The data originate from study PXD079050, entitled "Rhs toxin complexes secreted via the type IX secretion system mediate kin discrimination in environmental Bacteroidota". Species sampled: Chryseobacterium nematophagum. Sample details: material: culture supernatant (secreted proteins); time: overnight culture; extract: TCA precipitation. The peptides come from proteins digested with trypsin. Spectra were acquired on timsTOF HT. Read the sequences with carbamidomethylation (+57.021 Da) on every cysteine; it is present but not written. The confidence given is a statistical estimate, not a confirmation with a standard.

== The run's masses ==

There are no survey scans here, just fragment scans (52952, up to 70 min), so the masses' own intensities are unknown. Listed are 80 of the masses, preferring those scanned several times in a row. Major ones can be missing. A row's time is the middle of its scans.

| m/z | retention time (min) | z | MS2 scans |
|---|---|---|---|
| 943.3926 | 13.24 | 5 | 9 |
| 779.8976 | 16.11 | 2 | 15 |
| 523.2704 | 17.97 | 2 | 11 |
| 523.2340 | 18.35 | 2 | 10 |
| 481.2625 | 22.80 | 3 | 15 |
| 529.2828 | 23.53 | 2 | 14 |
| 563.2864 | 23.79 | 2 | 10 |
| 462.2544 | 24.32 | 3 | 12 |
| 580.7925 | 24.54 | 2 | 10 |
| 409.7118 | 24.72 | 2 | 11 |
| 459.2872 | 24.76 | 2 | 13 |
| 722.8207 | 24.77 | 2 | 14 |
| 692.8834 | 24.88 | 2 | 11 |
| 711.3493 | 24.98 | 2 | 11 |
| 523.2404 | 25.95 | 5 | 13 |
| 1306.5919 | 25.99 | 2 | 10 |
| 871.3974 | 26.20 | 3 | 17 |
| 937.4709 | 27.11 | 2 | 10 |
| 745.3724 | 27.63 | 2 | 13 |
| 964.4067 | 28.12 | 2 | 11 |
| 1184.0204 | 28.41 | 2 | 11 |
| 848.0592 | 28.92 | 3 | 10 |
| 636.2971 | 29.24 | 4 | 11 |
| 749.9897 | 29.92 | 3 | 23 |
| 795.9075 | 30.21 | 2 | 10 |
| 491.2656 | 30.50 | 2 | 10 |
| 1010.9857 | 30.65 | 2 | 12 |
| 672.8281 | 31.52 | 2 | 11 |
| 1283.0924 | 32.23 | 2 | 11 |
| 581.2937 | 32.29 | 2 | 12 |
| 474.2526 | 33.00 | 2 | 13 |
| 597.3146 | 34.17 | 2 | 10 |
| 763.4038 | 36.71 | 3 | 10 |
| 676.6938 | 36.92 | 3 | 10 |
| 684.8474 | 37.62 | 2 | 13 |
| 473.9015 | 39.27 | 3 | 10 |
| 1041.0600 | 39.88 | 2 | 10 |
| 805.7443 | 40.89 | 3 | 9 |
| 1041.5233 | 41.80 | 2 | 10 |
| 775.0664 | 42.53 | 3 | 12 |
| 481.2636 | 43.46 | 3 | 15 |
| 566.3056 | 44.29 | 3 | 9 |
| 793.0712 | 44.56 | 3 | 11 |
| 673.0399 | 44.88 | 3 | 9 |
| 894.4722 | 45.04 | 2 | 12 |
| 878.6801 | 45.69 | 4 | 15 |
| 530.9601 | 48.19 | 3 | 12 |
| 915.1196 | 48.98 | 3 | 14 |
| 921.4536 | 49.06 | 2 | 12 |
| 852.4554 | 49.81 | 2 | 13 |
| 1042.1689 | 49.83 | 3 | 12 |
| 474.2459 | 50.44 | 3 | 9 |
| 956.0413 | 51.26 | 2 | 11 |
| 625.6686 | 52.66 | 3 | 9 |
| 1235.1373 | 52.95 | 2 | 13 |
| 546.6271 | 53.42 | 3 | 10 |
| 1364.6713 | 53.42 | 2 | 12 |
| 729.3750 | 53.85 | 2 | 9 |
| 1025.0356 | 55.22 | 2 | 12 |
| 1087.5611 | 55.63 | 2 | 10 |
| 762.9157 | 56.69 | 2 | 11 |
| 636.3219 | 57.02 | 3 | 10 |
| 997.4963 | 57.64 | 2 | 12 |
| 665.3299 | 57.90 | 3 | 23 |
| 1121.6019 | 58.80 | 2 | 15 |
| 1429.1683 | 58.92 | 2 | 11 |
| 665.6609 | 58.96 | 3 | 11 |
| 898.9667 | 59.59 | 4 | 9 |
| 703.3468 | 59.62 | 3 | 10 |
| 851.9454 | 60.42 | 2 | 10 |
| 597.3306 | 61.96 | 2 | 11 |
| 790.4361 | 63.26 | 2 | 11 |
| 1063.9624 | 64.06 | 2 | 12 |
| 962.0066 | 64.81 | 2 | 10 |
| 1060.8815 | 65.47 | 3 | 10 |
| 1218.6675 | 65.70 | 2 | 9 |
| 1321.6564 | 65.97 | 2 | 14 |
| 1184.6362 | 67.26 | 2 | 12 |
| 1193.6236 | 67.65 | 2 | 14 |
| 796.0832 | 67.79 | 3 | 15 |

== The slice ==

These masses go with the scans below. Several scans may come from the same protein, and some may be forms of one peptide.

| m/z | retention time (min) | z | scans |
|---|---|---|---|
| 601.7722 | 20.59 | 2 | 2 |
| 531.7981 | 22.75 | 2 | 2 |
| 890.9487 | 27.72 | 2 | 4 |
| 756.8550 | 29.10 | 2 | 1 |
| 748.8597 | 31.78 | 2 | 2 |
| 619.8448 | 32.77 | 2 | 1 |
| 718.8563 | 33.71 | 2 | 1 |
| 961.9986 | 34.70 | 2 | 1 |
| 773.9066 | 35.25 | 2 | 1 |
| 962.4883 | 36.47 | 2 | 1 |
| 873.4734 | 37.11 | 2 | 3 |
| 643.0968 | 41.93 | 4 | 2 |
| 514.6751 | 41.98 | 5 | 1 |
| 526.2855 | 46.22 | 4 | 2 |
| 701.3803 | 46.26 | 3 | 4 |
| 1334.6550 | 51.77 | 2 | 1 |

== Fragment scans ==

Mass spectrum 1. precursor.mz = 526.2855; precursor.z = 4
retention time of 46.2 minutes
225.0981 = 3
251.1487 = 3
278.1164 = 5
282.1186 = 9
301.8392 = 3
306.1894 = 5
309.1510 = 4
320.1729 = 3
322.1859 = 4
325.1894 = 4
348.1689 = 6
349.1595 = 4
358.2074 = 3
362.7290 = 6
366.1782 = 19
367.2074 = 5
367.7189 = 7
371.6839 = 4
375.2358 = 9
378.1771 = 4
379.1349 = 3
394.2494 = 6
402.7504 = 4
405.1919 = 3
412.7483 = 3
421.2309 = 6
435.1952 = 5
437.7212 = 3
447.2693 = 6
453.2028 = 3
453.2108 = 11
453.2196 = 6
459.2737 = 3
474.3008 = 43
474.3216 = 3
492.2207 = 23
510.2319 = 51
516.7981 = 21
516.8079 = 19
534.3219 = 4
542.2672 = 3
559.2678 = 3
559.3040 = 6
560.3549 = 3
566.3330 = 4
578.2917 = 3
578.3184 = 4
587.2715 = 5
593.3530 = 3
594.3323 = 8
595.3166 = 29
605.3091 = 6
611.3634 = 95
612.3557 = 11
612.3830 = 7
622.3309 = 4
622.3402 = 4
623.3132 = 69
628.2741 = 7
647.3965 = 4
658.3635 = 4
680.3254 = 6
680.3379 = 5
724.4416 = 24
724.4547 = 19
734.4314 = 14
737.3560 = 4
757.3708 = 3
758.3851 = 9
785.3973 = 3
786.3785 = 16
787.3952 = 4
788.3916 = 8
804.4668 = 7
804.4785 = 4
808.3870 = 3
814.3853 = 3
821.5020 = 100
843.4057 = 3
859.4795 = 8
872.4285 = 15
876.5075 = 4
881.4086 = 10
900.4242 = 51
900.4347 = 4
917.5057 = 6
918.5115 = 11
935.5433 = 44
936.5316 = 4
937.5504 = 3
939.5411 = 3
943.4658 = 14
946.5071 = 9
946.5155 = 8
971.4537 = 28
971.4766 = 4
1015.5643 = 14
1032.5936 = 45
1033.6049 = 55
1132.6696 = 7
Labelled peaks: 225.0981 = internal HS, 251.1487 = internal LH, 278.1164 = internal YGG, 282.1186 = internal HSG, 306.1894 = y_5^2, 325.1894 = internal NPI, 348.1689 = b_3-18, 358.2074 = y_3-17, 362.7290 = y_6^2, 366.1782 = b_3, 375.2358 = y_3, 435.1952 = b_4-18, 447.2693 = internal PIHV, 453.2108 = b_4, 459.2737 = y_8-18^2, 474.3008 = y_4, 492.2207 = b_5-18, 510.2319 = b_5, 516.7981 = y_9^2, 560.3549 = internal PIHVL, 566.3330 = y_10^2, 593.3530 = y_5-18, 594.3323 = y_5-17, 595.3166 = a_6, 605.3091 = b_6-18, 611.3634 = y_5, 623.3132 = b_6, 658.3635 = internal PNPIHV, 724.4416 = y_6, 758.3851 = a_7, 786.3785 = b_7, 804.4668 = y_7-17, 821.5020 = y_7, 843.4057 = b_8, 872.4285 = a_9, 900.4242 = b_9, 918.5115 = y_8-17, 935.5433 = y_8, 943.4658 = a_10, 971.4537 = b_10, 1015.5643 = y_9-17, 1032.5936 = y_9, 1033.6049 = y_9 13C
Best candidate: DLHSGLYGGAVPNPIHVLSR (near certain)

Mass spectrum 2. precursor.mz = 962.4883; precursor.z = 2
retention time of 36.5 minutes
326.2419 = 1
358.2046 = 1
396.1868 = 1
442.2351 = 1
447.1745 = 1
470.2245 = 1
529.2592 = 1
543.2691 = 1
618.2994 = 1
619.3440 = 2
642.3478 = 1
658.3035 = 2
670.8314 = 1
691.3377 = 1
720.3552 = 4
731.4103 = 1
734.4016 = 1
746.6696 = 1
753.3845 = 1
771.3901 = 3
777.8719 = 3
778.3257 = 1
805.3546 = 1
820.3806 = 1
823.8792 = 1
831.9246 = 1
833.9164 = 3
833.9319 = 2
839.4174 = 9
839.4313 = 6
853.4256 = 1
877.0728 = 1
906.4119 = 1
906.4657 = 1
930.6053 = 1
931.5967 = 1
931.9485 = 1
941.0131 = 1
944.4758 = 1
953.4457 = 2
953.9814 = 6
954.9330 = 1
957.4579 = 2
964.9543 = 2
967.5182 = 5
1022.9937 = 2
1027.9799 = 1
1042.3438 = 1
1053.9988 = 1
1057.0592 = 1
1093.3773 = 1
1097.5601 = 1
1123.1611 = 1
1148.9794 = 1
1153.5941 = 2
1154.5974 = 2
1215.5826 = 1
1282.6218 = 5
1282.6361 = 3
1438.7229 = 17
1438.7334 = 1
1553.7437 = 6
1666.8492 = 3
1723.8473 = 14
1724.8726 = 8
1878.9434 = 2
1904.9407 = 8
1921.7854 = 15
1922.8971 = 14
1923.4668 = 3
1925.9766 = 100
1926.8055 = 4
Labelled peaks: 543.2691 = b_6, 619.3440 = y_5, 642.3478 = b_7, 691.3377 = y_12^2, 753.3845 = b_8-18, 771.3901 = b_8, 833.9164 = y_15^2, 839.4313 = y_7, 853.4256 = y_16-18^2, 953.9814 = precursor-17^2, 957.4579 = b_10, 967.5182 = y_8, 1153.5941 = y_10, 1154.5974 = y_10 13C, 1282.6218 = y_11, 1438.7229 = y_13, 1553.7437 = y_14, 1666.8492 = y_15, 1723.8473 = y_16
Best candidate: SIGLN[Deamidated]GVEGEKGYTTLER (near certain)

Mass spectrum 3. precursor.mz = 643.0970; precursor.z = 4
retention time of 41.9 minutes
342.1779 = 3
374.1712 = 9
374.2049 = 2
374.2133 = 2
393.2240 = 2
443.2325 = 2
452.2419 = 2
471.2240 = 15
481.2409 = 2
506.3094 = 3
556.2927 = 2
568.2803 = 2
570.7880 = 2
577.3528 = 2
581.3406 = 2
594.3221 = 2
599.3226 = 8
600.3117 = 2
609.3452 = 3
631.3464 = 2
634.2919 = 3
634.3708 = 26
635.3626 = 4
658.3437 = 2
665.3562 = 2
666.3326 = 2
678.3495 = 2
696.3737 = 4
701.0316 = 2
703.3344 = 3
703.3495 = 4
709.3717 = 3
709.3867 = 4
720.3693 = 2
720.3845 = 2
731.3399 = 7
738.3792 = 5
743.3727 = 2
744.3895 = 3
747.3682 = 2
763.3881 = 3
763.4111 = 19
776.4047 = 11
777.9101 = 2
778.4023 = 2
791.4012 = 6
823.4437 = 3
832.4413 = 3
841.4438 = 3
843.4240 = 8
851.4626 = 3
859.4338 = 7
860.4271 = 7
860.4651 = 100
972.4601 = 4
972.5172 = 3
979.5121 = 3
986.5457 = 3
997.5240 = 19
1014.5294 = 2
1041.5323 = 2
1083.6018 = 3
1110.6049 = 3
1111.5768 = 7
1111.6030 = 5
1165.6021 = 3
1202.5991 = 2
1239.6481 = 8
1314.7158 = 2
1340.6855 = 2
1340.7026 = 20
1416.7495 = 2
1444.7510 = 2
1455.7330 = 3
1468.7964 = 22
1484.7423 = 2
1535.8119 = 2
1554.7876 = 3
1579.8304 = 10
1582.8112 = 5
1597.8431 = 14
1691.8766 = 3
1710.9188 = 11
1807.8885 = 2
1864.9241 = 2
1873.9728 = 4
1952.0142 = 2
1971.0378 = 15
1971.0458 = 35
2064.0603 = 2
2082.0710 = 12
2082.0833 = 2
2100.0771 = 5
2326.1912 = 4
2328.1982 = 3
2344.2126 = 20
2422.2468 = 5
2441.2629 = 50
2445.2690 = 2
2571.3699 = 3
Labelled peaks: 374.1712 = internal PFE, 393.2240 = y_3, 471.2240 = internal PPFE, 481.2409 = internal TELH, 506.3094 = y_4, 568.2803 = internal PPFEP, 577.3528 = y_5, 599.3226 = b_5, 631.3464 = internal PYIEK, 634.2919 = internal PFEPY, 634.3708 = y_6, 696.3737 = b_6, 731.3399 = internal PPFEPY, 747.3682 = internal PFEPYI, 763.4111 = y_7, 777.9101 = b_13-18^2, 778.4023 = b_13-17^2, 843.4240 = y_8-17, 859.4338 = b_7, 860.4651 = y_8, 972.5172 = b_8, 979.5121 = y_9-18, 997.5240 = y_9, 1041.5323 = y_18-18^2, 1110.6049 = y_10, 1239.6481 = y_11, 1340.7026 = y_12, 1468.7964 = y_13, 1579.8304 = y_14-18, 1597.8431 = y_14, 1691.8766 = b_14-18, 1710.9188 = y_15, 1873.9728 = y_16, 1971.0378 = y_17, 2064.0603 = b_18, 2082.0710 = y_18-18, 2100.0771 = y_18, 2326.1912 = y_20-18, 2344.2126 = y_20, 2441.2629 = y_21
Best candidate: KPPFEPYIEKTELHPEGAIFAR (near certain)

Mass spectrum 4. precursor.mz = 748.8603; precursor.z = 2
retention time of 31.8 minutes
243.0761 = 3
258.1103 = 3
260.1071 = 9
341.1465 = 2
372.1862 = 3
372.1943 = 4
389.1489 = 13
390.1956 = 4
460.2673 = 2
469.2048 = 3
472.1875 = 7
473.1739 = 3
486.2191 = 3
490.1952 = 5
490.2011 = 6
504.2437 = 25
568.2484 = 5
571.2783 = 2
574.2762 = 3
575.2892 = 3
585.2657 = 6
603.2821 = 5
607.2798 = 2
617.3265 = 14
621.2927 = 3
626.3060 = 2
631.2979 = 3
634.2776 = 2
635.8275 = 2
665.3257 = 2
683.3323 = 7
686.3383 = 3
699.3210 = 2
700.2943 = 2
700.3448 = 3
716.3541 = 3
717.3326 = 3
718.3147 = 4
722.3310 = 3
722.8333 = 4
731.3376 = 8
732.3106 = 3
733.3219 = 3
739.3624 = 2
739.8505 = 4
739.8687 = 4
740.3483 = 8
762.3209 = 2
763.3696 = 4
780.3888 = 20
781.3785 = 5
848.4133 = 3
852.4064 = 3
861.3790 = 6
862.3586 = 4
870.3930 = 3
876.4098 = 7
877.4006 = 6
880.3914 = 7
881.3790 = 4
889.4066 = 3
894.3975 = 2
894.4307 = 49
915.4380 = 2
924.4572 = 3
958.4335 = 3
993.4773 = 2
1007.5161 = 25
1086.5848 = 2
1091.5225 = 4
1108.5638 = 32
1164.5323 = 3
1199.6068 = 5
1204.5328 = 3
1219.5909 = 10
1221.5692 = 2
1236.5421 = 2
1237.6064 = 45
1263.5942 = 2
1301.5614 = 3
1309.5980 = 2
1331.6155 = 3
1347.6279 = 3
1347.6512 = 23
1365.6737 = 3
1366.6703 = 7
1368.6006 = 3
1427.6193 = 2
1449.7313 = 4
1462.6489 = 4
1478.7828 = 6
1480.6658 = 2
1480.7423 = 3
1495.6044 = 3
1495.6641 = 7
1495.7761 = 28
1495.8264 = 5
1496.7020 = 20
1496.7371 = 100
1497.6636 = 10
Labelled peaks: 243.0761 = b_2-17, 258.1103 = internal QE, 260.1071 = b_2, 372.1862 = y_3-18, 389.1489 = b_3, 390.1956 = y_3, 472.1875 = b_4-18, 473.1739 = b_4-17, 490.1952 = b_4, 504.2437 = y_4, 575.2892 = a_5, 585.2657 = b_5-18, 603.2821 = b_5, 617.3265 = y_5, 683.3323 = y_11^2, 699.3210 = b_6-18, 700.2943 = b_6-17, 717.3326 = b_6, 739.8505 = precursor-18^2, 740.3483 = precursor-17^2, 763.3696 = y_6-17, 780.3888 = y_6, 876.4098 = y_7-18, 877.4006 = y_7-17, 880.3914 = b_7, 894.4307 = y_7, 993.4773 = b_8, 1007.5161 = y_8, 1091.5225 = y_9-17, 1108.5638 = y_9, 1219.5909 = y_10-18, 1236.5421 = b_10, 1237.6064 = y_10, 1347.6512 = y_11-18, 1365.6737 = y_11, 1496.7020 = precursor
Best candidate: MQETLNYINENK (near certain)

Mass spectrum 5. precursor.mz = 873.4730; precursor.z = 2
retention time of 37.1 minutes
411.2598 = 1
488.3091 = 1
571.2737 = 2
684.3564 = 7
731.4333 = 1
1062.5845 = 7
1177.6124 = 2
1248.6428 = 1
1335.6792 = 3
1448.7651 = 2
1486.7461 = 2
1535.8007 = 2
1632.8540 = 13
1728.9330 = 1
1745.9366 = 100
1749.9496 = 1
Labelled peaks: 411.2598 = b_4, 488.3091 = y_4, 571.2737 = internal PSISAD, 684.3564 = b_7, 731.4333 = y_6, 1062.5845 = y_9, 1177.6124 = y_10, 1248.6428 = y_11, 1335.6792 = y_12, 1448.7651 = y_13, 1486.7461 = b_14, 1535.8007 = y_14, 1632.8540 = y_15, 1745.9366 = precursor
Best candidate: IPSISADPAYKDEVLK (near certain)

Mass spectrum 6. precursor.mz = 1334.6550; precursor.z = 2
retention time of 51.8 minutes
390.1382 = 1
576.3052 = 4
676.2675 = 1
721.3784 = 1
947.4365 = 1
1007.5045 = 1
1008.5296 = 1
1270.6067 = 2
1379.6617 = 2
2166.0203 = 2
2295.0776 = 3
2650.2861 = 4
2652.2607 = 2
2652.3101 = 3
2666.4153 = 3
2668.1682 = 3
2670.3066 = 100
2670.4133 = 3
Labelled peaks: 947.4365 = b_8, 1007.5045 = y_8, 1379.6617 = y_12, 2166.0203 = y_20, 2295.0776 = y_21
Best candidate: FILEGEEEVGSVSLGDFVNENKEK (toss-up)

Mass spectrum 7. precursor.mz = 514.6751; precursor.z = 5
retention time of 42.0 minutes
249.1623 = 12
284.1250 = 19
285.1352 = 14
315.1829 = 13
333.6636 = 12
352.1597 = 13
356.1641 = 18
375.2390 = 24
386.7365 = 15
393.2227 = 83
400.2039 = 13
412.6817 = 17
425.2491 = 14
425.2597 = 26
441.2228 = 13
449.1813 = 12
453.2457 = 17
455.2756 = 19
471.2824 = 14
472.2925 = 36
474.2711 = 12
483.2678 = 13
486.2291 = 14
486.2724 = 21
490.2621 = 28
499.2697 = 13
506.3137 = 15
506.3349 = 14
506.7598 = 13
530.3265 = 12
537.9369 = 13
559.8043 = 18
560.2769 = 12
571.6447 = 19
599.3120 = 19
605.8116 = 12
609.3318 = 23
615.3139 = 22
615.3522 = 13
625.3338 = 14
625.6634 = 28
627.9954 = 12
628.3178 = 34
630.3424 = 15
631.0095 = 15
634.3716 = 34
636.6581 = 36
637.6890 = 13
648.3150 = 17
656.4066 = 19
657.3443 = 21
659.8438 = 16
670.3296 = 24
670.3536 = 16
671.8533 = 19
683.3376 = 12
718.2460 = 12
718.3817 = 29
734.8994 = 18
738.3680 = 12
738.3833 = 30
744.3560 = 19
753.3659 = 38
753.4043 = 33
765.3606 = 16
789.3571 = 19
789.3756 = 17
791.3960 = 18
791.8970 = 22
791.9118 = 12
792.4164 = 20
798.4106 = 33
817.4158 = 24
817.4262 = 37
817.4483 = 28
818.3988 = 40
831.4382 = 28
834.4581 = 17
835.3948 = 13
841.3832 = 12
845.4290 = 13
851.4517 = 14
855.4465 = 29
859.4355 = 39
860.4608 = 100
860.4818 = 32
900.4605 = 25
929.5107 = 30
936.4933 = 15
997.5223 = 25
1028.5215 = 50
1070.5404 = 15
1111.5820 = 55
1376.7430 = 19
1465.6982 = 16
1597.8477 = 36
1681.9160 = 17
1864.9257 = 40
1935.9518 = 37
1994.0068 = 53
The same neutral mass as scan 3, in a different charge state and at about the same time. Recurring here: that scan's b_5, b_7, y_3, y_4, y_6, y_8, y_9 and y_14.
Labelled peaks: 284.1250 = internal PEG, 393.2227 = y_3, 453.2457 = b_4-17, 490.2621 = y_13^3, 499.2697 = y_9^2, 506.3137 = y_4, 599.3120 = b_5, 615.3139 = internal PEGAIF, 625.3338 = y_16^3, 625.6634 = y_16^3 13C, 634.3716 = y_6, 657.3443 = b_11-17^2, 734.8994 = y_13^2, 831.4382 = a_7, 855.4465 = b_14^2, 859.4355 = b_7, 860.4608 = y_8, 997.5223 = y_9, 1597.8477 = y_14, 1935.9518 = b_16
Best candidate: KPPFEPYIEKTELHPEGAIFAR (very likely)

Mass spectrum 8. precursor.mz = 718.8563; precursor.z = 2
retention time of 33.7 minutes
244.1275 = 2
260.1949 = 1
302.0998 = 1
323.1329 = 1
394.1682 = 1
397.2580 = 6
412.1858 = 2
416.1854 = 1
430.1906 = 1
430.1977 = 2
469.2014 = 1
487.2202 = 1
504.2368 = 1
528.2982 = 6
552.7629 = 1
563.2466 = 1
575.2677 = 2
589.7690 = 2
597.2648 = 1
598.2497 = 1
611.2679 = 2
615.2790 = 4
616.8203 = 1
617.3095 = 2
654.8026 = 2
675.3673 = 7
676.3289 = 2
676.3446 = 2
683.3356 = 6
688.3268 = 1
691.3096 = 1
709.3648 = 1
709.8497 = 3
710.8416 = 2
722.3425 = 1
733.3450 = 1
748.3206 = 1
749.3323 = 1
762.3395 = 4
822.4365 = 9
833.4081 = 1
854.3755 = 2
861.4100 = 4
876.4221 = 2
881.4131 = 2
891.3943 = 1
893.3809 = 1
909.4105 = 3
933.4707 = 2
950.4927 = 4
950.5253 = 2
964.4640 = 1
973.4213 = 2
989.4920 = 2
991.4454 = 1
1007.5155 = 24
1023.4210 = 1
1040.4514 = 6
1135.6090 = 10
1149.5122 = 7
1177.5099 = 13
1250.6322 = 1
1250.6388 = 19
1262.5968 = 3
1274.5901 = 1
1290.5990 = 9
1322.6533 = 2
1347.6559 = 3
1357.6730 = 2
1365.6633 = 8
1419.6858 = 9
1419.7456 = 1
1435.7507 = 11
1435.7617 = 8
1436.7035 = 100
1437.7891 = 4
Labelled peaks: 244.1275 = internal DK, 260.1949 = y_2, 302.0998 = b_3, 397.2580 = y_3, 412.1858 = b_4-18, 430.1906 = b_4, 469.2014 = b_5-18, 487.2202 = b_5, 528.2982 = y_4, 563.2466 = internal FFMH, 597.2648 = b_6-18, 598.2497 = b_6-17, 615.2790 = b_6, 616.8203 = y_10-18^2, 617.3095 = y_10-17^2, 675.3673 = y_5, 683.3356 = y_11^2, 709.8497 = precursor-18^2, 762.3395 = b_7, 822.4365 = y_6, 881.4131 = a_8, 891.3943 = b_8-18, 909.4105 = b_8, 933.4707 = y_7-17, 950.4927 = y_7, 1007.5155 = y_8, 1023.4210 = b_9-17, 1040.4514 = b_9, 1135.6090 = y_9, 1149.5122 = a_10, 1177.5099 = b_10, 1250.6322 = y_10, 1262.5968 = a_11, 1290.5990 = b_11, 1347.6559 = y_11-18, 1365.6633 = y_11, 1436.7035 = precursor
Best candidate: ADDKGQFFMHLK (near certain)

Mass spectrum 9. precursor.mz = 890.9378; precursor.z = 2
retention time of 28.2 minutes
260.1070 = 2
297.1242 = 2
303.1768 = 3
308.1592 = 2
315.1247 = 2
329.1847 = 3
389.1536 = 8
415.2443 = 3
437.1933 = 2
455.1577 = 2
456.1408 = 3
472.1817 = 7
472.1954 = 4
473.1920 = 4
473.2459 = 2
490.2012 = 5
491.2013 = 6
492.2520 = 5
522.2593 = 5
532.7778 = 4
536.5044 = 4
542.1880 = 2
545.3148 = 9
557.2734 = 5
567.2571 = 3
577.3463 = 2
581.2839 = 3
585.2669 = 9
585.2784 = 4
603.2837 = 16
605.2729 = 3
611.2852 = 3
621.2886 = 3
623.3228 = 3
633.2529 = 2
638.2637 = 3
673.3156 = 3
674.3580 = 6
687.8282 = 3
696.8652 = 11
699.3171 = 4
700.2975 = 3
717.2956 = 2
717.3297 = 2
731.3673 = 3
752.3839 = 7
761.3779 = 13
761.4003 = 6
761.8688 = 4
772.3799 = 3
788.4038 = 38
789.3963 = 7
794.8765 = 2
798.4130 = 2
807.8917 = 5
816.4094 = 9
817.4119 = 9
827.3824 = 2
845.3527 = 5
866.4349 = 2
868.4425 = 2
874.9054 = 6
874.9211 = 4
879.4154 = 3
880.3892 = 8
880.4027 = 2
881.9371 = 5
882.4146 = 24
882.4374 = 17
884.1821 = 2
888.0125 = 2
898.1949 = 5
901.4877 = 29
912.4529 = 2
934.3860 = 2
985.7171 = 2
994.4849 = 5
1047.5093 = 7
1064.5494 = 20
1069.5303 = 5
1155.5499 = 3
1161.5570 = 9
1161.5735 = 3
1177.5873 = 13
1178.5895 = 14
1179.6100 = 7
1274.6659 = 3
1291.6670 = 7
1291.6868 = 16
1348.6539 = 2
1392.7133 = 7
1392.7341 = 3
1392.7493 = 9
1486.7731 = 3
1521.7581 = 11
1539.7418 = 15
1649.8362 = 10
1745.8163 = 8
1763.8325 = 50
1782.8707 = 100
Compared with scan 4, this peptide measures about 284.15 Da heavier. Shared peaks include that scan's b_2, b_3, b_4, b_5, b_6 and b_7. Moved by the same mass: that scan's y_3 to 674.3580 (y_5 here), y_4 to 788.4038 (y_6 here), y_5 to 901.4877 (y_7 here), y_6 to 1064.5494 (y_8 here), y_7 to 1178.5895 (y_9 here).
Labelled peaks: 260.1070 = b_2, 303.1768 = y_2, 329.1847 = internal TLN, 389.1536 = b_3, 472.1817 = b_4-18, 490.2012 = b_4, 532.7778 = y_8^2, 545.3148 = y_4, 581.2839 = y_9-17^2, 585.2669 = b_5-18, 603.2837 = b_5, 674.3580 = y_5, 696.8652 = y_11^2, 699.3171 = b_6-18, 700.2975 = b_6-17, 717.3297 = b_6, 752.3839 = y_12-18^2, 761.3779 = y_12^2, 788.4038 = y_6, 794.8765 = b_13-18^2, 816.4094 = y_13-18^2, 880.3892 = b_7, 881.9371 = precursor-18^2, 882.4146 = precursor-17^2, 901.4877 = y_7, 1047.5093 = y_8-17, 1064.5494 = y_8, 1161.5570 = y_9-17, 1178.5895 = y_9, 1274.6659 = y_10-17, 1291.6670 = y_10, 1392.7133 = y_11, 1521.7581 = y_12, 1649.8362 = y_13
Best candidate: MQETLNYINENKQR (near certain)

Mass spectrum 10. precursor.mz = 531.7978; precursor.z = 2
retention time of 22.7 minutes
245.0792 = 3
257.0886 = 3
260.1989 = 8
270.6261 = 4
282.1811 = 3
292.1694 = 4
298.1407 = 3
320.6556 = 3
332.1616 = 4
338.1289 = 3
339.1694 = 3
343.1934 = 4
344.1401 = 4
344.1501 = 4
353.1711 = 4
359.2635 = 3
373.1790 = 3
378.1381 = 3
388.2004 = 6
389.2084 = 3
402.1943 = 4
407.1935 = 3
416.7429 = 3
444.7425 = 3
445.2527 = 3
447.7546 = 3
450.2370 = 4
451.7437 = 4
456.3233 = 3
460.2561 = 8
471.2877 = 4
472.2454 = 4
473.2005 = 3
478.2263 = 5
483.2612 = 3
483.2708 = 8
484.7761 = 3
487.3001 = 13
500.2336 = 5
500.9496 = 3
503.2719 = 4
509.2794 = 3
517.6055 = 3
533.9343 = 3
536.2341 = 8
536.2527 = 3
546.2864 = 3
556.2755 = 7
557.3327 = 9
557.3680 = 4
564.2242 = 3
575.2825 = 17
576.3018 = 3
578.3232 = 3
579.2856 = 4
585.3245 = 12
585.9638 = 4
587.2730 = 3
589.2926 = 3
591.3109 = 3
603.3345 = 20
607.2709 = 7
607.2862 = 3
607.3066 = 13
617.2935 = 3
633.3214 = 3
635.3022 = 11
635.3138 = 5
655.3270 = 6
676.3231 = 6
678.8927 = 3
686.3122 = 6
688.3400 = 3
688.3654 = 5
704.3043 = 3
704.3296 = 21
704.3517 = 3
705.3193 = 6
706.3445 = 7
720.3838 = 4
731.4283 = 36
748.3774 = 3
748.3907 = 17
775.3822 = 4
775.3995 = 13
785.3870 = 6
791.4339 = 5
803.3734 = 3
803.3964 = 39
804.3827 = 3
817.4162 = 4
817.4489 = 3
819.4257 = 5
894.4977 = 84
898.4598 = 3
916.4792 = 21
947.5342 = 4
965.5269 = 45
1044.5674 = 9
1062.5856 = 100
Labelled peaks: 245.0792 = internal DE, 260.1989 = y_2, 332.1616 = b_3, 344.1501 = b_6-17^2, 359.2635 = y_3, 402.1943 = b_7^2, 407.1935 = internal YKD, 447.7546 = y_7^2, 450.2370 = b_8-17^2, 460.2561 = b_4, 471.2877 = y_4-17, 483.2708 = y_8^2, 536.2341 = internal YKDE, 575.2825 = b_5, 585.3245 = y_5-18, 603.3345 = y_5, 686.3122 = b_6-18, 704.3296 = b_6, 731.4283 = y_6, 775.3995 = a_7, 785.3870 = b_7-18, 803.3964 = b_7, 894.4977 = y_7, 898.4598 = b_8-18, 916.4792 = b_8, 947.5342 = y_8-18, 965.5269 = y_8, 1062.5856 = precursor
Best candidate: PAYKDEVLK (near certain)

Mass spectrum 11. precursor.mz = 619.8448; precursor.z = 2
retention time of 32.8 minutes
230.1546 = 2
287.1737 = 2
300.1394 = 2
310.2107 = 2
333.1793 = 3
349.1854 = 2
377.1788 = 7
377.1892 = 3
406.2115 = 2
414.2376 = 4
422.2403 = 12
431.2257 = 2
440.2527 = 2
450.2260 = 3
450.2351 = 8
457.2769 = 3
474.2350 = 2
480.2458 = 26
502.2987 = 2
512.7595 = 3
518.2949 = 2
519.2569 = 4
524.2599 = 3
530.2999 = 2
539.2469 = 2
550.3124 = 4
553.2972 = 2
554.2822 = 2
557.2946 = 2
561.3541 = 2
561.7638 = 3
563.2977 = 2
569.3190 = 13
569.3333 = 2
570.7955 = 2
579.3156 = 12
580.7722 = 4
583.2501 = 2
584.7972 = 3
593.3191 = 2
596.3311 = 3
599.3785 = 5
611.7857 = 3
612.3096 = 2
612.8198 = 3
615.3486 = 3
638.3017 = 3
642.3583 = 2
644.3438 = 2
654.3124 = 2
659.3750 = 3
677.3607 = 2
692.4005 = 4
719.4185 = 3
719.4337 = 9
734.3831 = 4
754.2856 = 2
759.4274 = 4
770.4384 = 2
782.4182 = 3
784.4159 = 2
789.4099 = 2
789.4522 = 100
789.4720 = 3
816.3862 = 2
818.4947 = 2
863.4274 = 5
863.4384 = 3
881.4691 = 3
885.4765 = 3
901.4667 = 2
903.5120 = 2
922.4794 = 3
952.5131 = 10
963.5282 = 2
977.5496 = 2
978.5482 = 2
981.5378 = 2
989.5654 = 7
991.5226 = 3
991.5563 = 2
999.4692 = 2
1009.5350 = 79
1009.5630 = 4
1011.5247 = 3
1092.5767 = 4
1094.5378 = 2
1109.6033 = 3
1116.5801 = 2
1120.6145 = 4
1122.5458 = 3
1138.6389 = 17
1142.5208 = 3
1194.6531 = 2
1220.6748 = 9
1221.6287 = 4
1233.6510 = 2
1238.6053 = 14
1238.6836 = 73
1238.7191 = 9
Labelled peaks: 287.1737 = b_3, 310.2107 = internal PIV, 333.1793 = y_3, 349.1854 = internal KGY, 422.2403 = a_4, 450.2351 = b_4, 480.2458 = y_4, 569.3190 = y_10^2, 579.3156 = y_5, 642.3583 = b_6-18, 692.4005 = y_6, 789.4522 = y_7, 952.5131 = y_8, 963.5282 = b_9, 991.5226 = y_9-18, 1009.5350 = y_9, 1092.5767 = b_10, 1120.6145 = y_10-17, 1238.6836 = precursor
Best candidate: TKGYPIVFGEK (near certain)

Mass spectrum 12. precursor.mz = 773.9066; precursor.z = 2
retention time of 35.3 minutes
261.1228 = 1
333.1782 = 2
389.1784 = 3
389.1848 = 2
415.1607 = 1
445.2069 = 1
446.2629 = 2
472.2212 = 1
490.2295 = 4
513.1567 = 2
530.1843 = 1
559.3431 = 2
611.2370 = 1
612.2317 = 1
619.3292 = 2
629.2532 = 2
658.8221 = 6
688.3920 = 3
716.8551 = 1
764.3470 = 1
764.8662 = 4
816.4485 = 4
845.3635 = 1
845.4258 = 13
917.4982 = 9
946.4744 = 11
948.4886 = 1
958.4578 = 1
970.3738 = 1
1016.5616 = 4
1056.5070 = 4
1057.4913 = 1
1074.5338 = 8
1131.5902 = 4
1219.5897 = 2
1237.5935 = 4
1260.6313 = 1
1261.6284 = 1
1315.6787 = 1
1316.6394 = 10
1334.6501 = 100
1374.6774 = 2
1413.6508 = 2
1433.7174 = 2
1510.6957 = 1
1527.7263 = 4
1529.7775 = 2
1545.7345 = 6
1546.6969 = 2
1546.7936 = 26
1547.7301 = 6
Labelled peaks: 261.1228 = internal PY, 389.1848 = internal PYQ, 490.2295 = internal PYQT, 619.3292 = y_5, 658.8221 = y_11-18^2, 845.4258 = y_7, 946.4744 = y_8, 1074.5338 = y_9, 1219.5897 = y_10-18, 1237.5935 = y_10, 1316.6394 = y_11-18, 1334.6501 = y_11, 1433.7174 = y_12, 1546.7936 = precursor
Best candidate: LVPYQTPEEITEK (near certain)
Probably co-isolated: NGNEDVTQEIIDAK/2 at m/z 773.38, with 333.1782 = y_3, 415.1607 = b_4, 446.2629 = y_4, 530.1843 = b_5, 559.3431 = y_5, 629.2532 = b_6, 688.3920 = y_6, 816.4485 = y_7, 917.4982 = y_8, 1016.5616 = y_9, 1131.5902 = y_10, 1260.6313 = y_11, 1374.6774 = y_12

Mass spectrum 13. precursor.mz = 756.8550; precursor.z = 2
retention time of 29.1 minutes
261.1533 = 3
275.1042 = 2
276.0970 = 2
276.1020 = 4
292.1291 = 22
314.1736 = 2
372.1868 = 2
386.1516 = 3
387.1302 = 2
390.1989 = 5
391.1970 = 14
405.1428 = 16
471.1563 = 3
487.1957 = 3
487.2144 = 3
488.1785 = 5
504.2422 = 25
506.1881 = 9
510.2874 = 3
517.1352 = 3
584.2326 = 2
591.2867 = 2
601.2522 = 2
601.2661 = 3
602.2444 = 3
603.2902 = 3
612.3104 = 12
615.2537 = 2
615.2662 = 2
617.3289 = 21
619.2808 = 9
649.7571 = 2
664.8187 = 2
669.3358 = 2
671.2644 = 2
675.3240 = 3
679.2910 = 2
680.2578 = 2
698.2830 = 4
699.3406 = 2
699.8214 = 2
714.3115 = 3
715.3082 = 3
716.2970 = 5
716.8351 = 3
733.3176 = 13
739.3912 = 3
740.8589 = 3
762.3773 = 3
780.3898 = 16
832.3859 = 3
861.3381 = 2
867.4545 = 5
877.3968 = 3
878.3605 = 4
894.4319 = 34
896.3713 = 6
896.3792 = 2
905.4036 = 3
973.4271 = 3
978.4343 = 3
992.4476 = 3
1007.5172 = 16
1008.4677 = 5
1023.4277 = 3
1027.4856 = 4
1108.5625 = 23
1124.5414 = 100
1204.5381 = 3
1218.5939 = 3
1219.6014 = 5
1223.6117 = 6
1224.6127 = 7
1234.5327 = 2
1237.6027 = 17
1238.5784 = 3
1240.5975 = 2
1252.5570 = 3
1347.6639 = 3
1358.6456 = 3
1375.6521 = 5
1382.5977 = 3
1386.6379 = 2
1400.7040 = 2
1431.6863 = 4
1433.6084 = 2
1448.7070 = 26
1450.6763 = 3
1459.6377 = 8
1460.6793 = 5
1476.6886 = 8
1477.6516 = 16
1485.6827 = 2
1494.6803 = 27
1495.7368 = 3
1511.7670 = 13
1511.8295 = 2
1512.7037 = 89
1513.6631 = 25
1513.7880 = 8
Relative to scan 4, this peptide measures about 15.99 Da heavier. Recurring here: scan 4's y_3, y_4, y_5, y_6, y_7, y_8, y_9 and y_10. Shifted by that mass: scan 4's b_2 to 276.1020, b_3 to 405.1428, b_4 to 506.1881, b_5 to 619.2808, b_6 to 733.3176.
Labelled peaks: 261.1533 = y_2, 276.1020 = b_2, 372.1868 = y_3-18, 387.1302 = b_3-18, 390.1989 = y_3, 391.1970 = internal LNY, 405.1428 = b_3, 487.2144 = y_4-17, 488.1785 = b_4-18, 504.2422 = y_4, 506.1881 = b_4, 601.2661 = b_5-18, 602.2444 = b_5-17, 617.3289 = y_5, 619.2808 = b_5, 715.3082 = b_6-18, 716.2970 = b_6-17, 733.3176 = b_6, 762.3773 = y_6-18, 780.3898 = y_6, 832.3859 = b_7-64, 877.3968 = y_7-17, 878.3605 = b_7-18, 894.4319 = y_7, 896.3792 = b_7, 992.4476 = b_8-17, 1007.5172 = y_8, 1108.5625 = y_9, 1219.6014 = y_10-18, 1234.5327 = b_10-18, 1237.6027 = y_10, 1252.5570 = b_10, 1347.6639 = y_11-18, 1512.7037 = precursor
Best candidate: M[Oxidation]QETLNYINENK (near certain)

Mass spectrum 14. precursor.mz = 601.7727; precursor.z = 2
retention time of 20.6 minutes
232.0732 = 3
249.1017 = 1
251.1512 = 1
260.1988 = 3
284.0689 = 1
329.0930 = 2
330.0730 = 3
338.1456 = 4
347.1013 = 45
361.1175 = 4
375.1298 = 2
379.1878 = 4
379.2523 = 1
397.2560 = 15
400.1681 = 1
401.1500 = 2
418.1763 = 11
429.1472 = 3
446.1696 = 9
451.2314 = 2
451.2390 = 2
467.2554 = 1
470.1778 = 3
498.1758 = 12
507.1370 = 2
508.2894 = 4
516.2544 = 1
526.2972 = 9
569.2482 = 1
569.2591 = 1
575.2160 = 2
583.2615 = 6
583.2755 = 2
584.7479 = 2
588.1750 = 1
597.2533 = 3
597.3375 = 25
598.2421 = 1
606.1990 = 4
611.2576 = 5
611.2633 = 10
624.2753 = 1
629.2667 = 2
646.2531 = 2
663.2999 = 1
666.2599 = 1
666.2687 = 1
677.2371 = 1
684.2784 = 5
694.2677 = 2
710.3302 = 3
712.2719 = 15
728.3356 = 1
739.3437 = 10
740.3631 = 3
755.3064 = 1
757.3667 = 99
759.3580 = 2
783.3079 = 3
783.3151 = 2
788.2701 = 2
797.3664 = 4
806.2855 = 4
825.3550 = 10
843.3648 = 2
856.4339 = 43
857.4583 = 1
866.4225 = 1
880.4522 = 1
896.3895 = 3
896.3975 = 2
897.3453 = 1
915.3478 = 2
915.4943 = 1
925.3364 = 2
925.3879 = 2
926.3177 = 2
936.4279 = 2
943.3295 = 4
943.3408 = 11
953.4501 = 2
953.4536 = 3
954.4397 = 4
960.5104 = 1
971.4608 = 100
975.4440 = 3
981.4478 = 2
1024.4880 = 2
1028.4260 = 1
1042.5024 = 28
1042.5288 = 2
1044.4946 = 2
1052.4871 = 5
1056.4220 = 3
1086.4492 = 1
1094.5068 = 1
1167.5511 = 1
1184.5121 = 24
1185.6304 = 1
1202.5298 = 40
Labelled peaks: 232.0732 = b_2, 251.1512 = internal HL, 260.1988 = y_2, 329.0930 = b_3-18, 338.1456 = internal AEH, 347.1013 = b_3, 361.1175 = internal CAE, 375.1298 = internal DVC, 379.1878 = y_6^2, 397.2560 = y_3, 418.1763 = a_4, 446.1696 = b_4, 451.2314 = internal AEHL, 498.1758 = internal CAEH, 508.2894 = y_4-18, 526.2972 = y_4, 597.3375 = y_5, 606.1990 = b_5, 677.2371 = b_6, 757.3667 = y_6, 788.2701 = b_7-18, 806.2855 = b_7, 856.4339 = y_7, 915.3478 = a_8, 925.3364 = b_8-18, 943.3408 = b_8, 953.4501 = y_8-18, 954.4397 = y_8-17, 971.4608 = y_8, 1024.4880 = y_9-18, 1028.4260 = a_9, 1042.5024 = y_9, 1056.4220 = b_9, 1202.5298 = precursor
Best candidate: CADVCAEHLK (near certain)

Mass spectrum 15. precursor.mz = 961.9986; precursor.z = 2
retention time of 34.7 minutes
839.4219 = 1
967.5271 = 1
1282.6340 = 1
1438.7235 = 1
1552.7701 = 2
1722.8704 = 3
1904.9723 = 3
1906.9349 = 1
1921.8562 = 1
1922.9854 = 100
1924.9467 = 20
Compared with scan 2, the neutral mass is about 0.98 Da lighter. Recurring here: that scan's y_7, y_8, y_11 and y_13. Moved by the same mass: scan 2's y_14 to 1552.7701, y_16 to 1722.8704.
Labelled peaks: 839.4219 = y_7, 967.5271 = y_8, 1282.6340 = y_11, 1438.7235 = y_13, 1552.7701 = y_14, 1722.8704 = y_16, 1922.9854 = precursor
Best candidate: SIGLNGVEGEKGYTTLER (very likely)

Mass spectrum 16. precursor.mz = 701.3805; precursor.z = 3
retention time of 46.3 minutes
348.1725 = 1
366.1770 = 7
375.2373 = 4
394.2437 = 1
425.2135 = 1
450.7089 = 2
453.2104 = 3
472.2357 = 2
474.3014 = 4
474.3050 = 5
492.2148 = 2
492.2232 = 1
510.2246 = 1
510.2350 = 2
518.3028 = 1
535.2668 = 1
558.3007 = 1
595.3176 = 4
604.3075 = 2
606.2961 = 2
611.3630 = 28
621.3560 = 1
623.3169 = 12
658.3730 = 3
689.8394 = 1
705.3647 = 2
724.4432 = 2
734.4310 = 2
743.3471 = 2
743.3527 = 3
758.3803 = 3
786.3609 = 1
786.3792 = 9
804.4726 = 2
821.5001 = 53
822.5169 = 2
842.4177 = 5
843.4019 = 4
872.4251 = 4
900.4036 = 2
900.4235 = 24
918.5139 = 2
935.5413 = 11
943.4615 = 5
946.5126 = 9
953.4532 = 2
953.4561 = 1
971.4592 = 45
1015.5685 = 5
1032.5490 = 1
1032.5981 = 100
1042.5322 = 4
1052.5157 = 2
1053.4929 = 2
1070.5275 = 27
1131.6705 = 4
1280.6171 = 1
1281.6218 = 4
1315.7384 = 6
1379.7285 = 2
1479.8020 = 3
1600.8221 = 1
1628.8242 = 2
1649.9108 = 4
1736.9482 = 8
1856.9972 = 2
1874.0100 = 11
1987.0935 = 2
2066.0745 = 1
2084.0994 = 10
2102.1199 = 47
Same neutral mass as scan 1, in a different charge state and at about the same time. Shared peaks include that scan's b_10, y_3, y_4, y_5, y_6, y_7, y_8 and y_9.
Labelled peaks: 366.1770 = b_3, 375.2373 = y_3, 425.2135 = a_4, 450.7089 = b_9^2, 453.2104 = b_4, 474.3050 = y_4, 492.2232 = b_5-18, 510.2350 = b_5, 595.3176 = a_6, 611.3630 = y_5, 621.3560 = y_12-18^2, 623.3169 = b_6, 658.3730 = internal PNPIHV, 689.8394 = b_14^2, 724.4432 = y_6, 758.3803 = a_7, 786.3792 = b_7, 804.4726 = y_7-17, 821.5001 = y_7, 843.4019 = b_8, 872.4251 = a_9, 900.4235 = b_9, 918.5139 = y_8-17, 935.5413 = y_8, 943.4615 = a_10, 953.4532 = b_10-18, 971.4592 = b_10, 1015.5685 = y_9-17, 1032.5981 = y_9, 1042.5322 = a_11, 1052.5157 = b_11-18, 1070.5275 = b_11, 1131.6705 = y_10, 1281.6218 = b_13, 1479.8020 = y_14, 1600.8221 = a_16, 1628.8242 = b_16, 1649.9108 = y_16, 1736.9482 = y_17, 1856.9972 = y_18-17, 1874.0100 = y_18, 1987.0935 = y_19, 2102.1199 = precursor
Best candidate: DLHSGLYGGAVPNPIHVLSR (near certain)

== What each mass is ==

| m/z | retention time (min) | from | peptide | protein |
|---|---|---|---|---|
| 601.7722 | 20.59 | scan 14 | CADVCAEHLK | Dipeptidase (A0A3M7L6U5) |
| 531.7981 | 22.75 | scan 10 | PAYKDEVLK | Dipeptidase (A0A3M7L6U5) |
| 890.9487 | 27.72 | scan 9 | MQETLNYINENKQR | Dipeptidase (A0A3M7L6U5) |
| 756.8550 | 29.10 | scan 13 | M[Oxidation]QETLNYINENK | Dipeptidase (A0A3M7L6U5) |
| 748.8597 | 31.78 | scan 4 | MQETLNYINENK | Dipeptidase (A0A3M7L6U5) |
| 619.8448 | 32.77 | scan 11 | TKGYPIVFGEK | Dipeptidase (A0A3M7L6U5) |
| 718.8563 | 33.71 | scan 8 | ADDKGQFFMHLK | Dipeptidase (A0A3M7L6U5) |
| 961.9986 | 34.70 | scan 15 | SIGLNGVEGEKGYTTLER | Dipeptidase (A0A3M7L6U5) |
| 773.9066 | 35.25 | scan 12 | LVPYQTPEEITEK | Dipeptidase (A0A3M7L6U5) |
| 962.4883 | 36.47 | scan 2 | SIGLN[Deamidated]GVEGEKGYTTLER | Dipeptidase (A0A3M7L6U5) |
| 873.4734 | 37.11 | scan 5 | IPSISADPAYKDEVLK | Dipeptidase (A0A3M7L6U5) |
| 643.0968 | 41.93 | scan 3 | KPPFEPYIEKTELHPEGAIFAR | Dipeptidase (A0A3M7L6U5) |
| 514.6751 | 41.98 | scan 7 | KPPFEPYIEKTELHPEGAIFAR | Dipeptidase (A0A3M7L6U5) |
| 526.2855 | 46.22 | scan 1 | DLHSGLYGGAVPNPIHVLSR | Dipeptidase (A0A3M7L6U5) |
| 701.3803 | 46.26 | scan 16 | DLHSGLYGGAVPNPIHVLSR | Dipeptidase (A0A3M7L6U5) |
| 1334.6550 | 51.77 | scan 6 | FILEGEEEVGSVSLGDFVNENKEK (uncertain) | Dipeptidase (A0A3M7L6U5), if the peptide is right |

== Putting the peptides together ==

- Scans 1, 2, 3, 4, 5, 7, 8, 9, 10, 11, 12, 13, 14, 15 and 16: 11 peptides of Dipeptidase (D1632_11860, A0A3M7L6U5). These scans cover residues 1-14, 25-50, 62-72, 100-121, 124-135, 216-235, 280-297 and 334-346 of its 459 residues. Scan 6 may belong here too.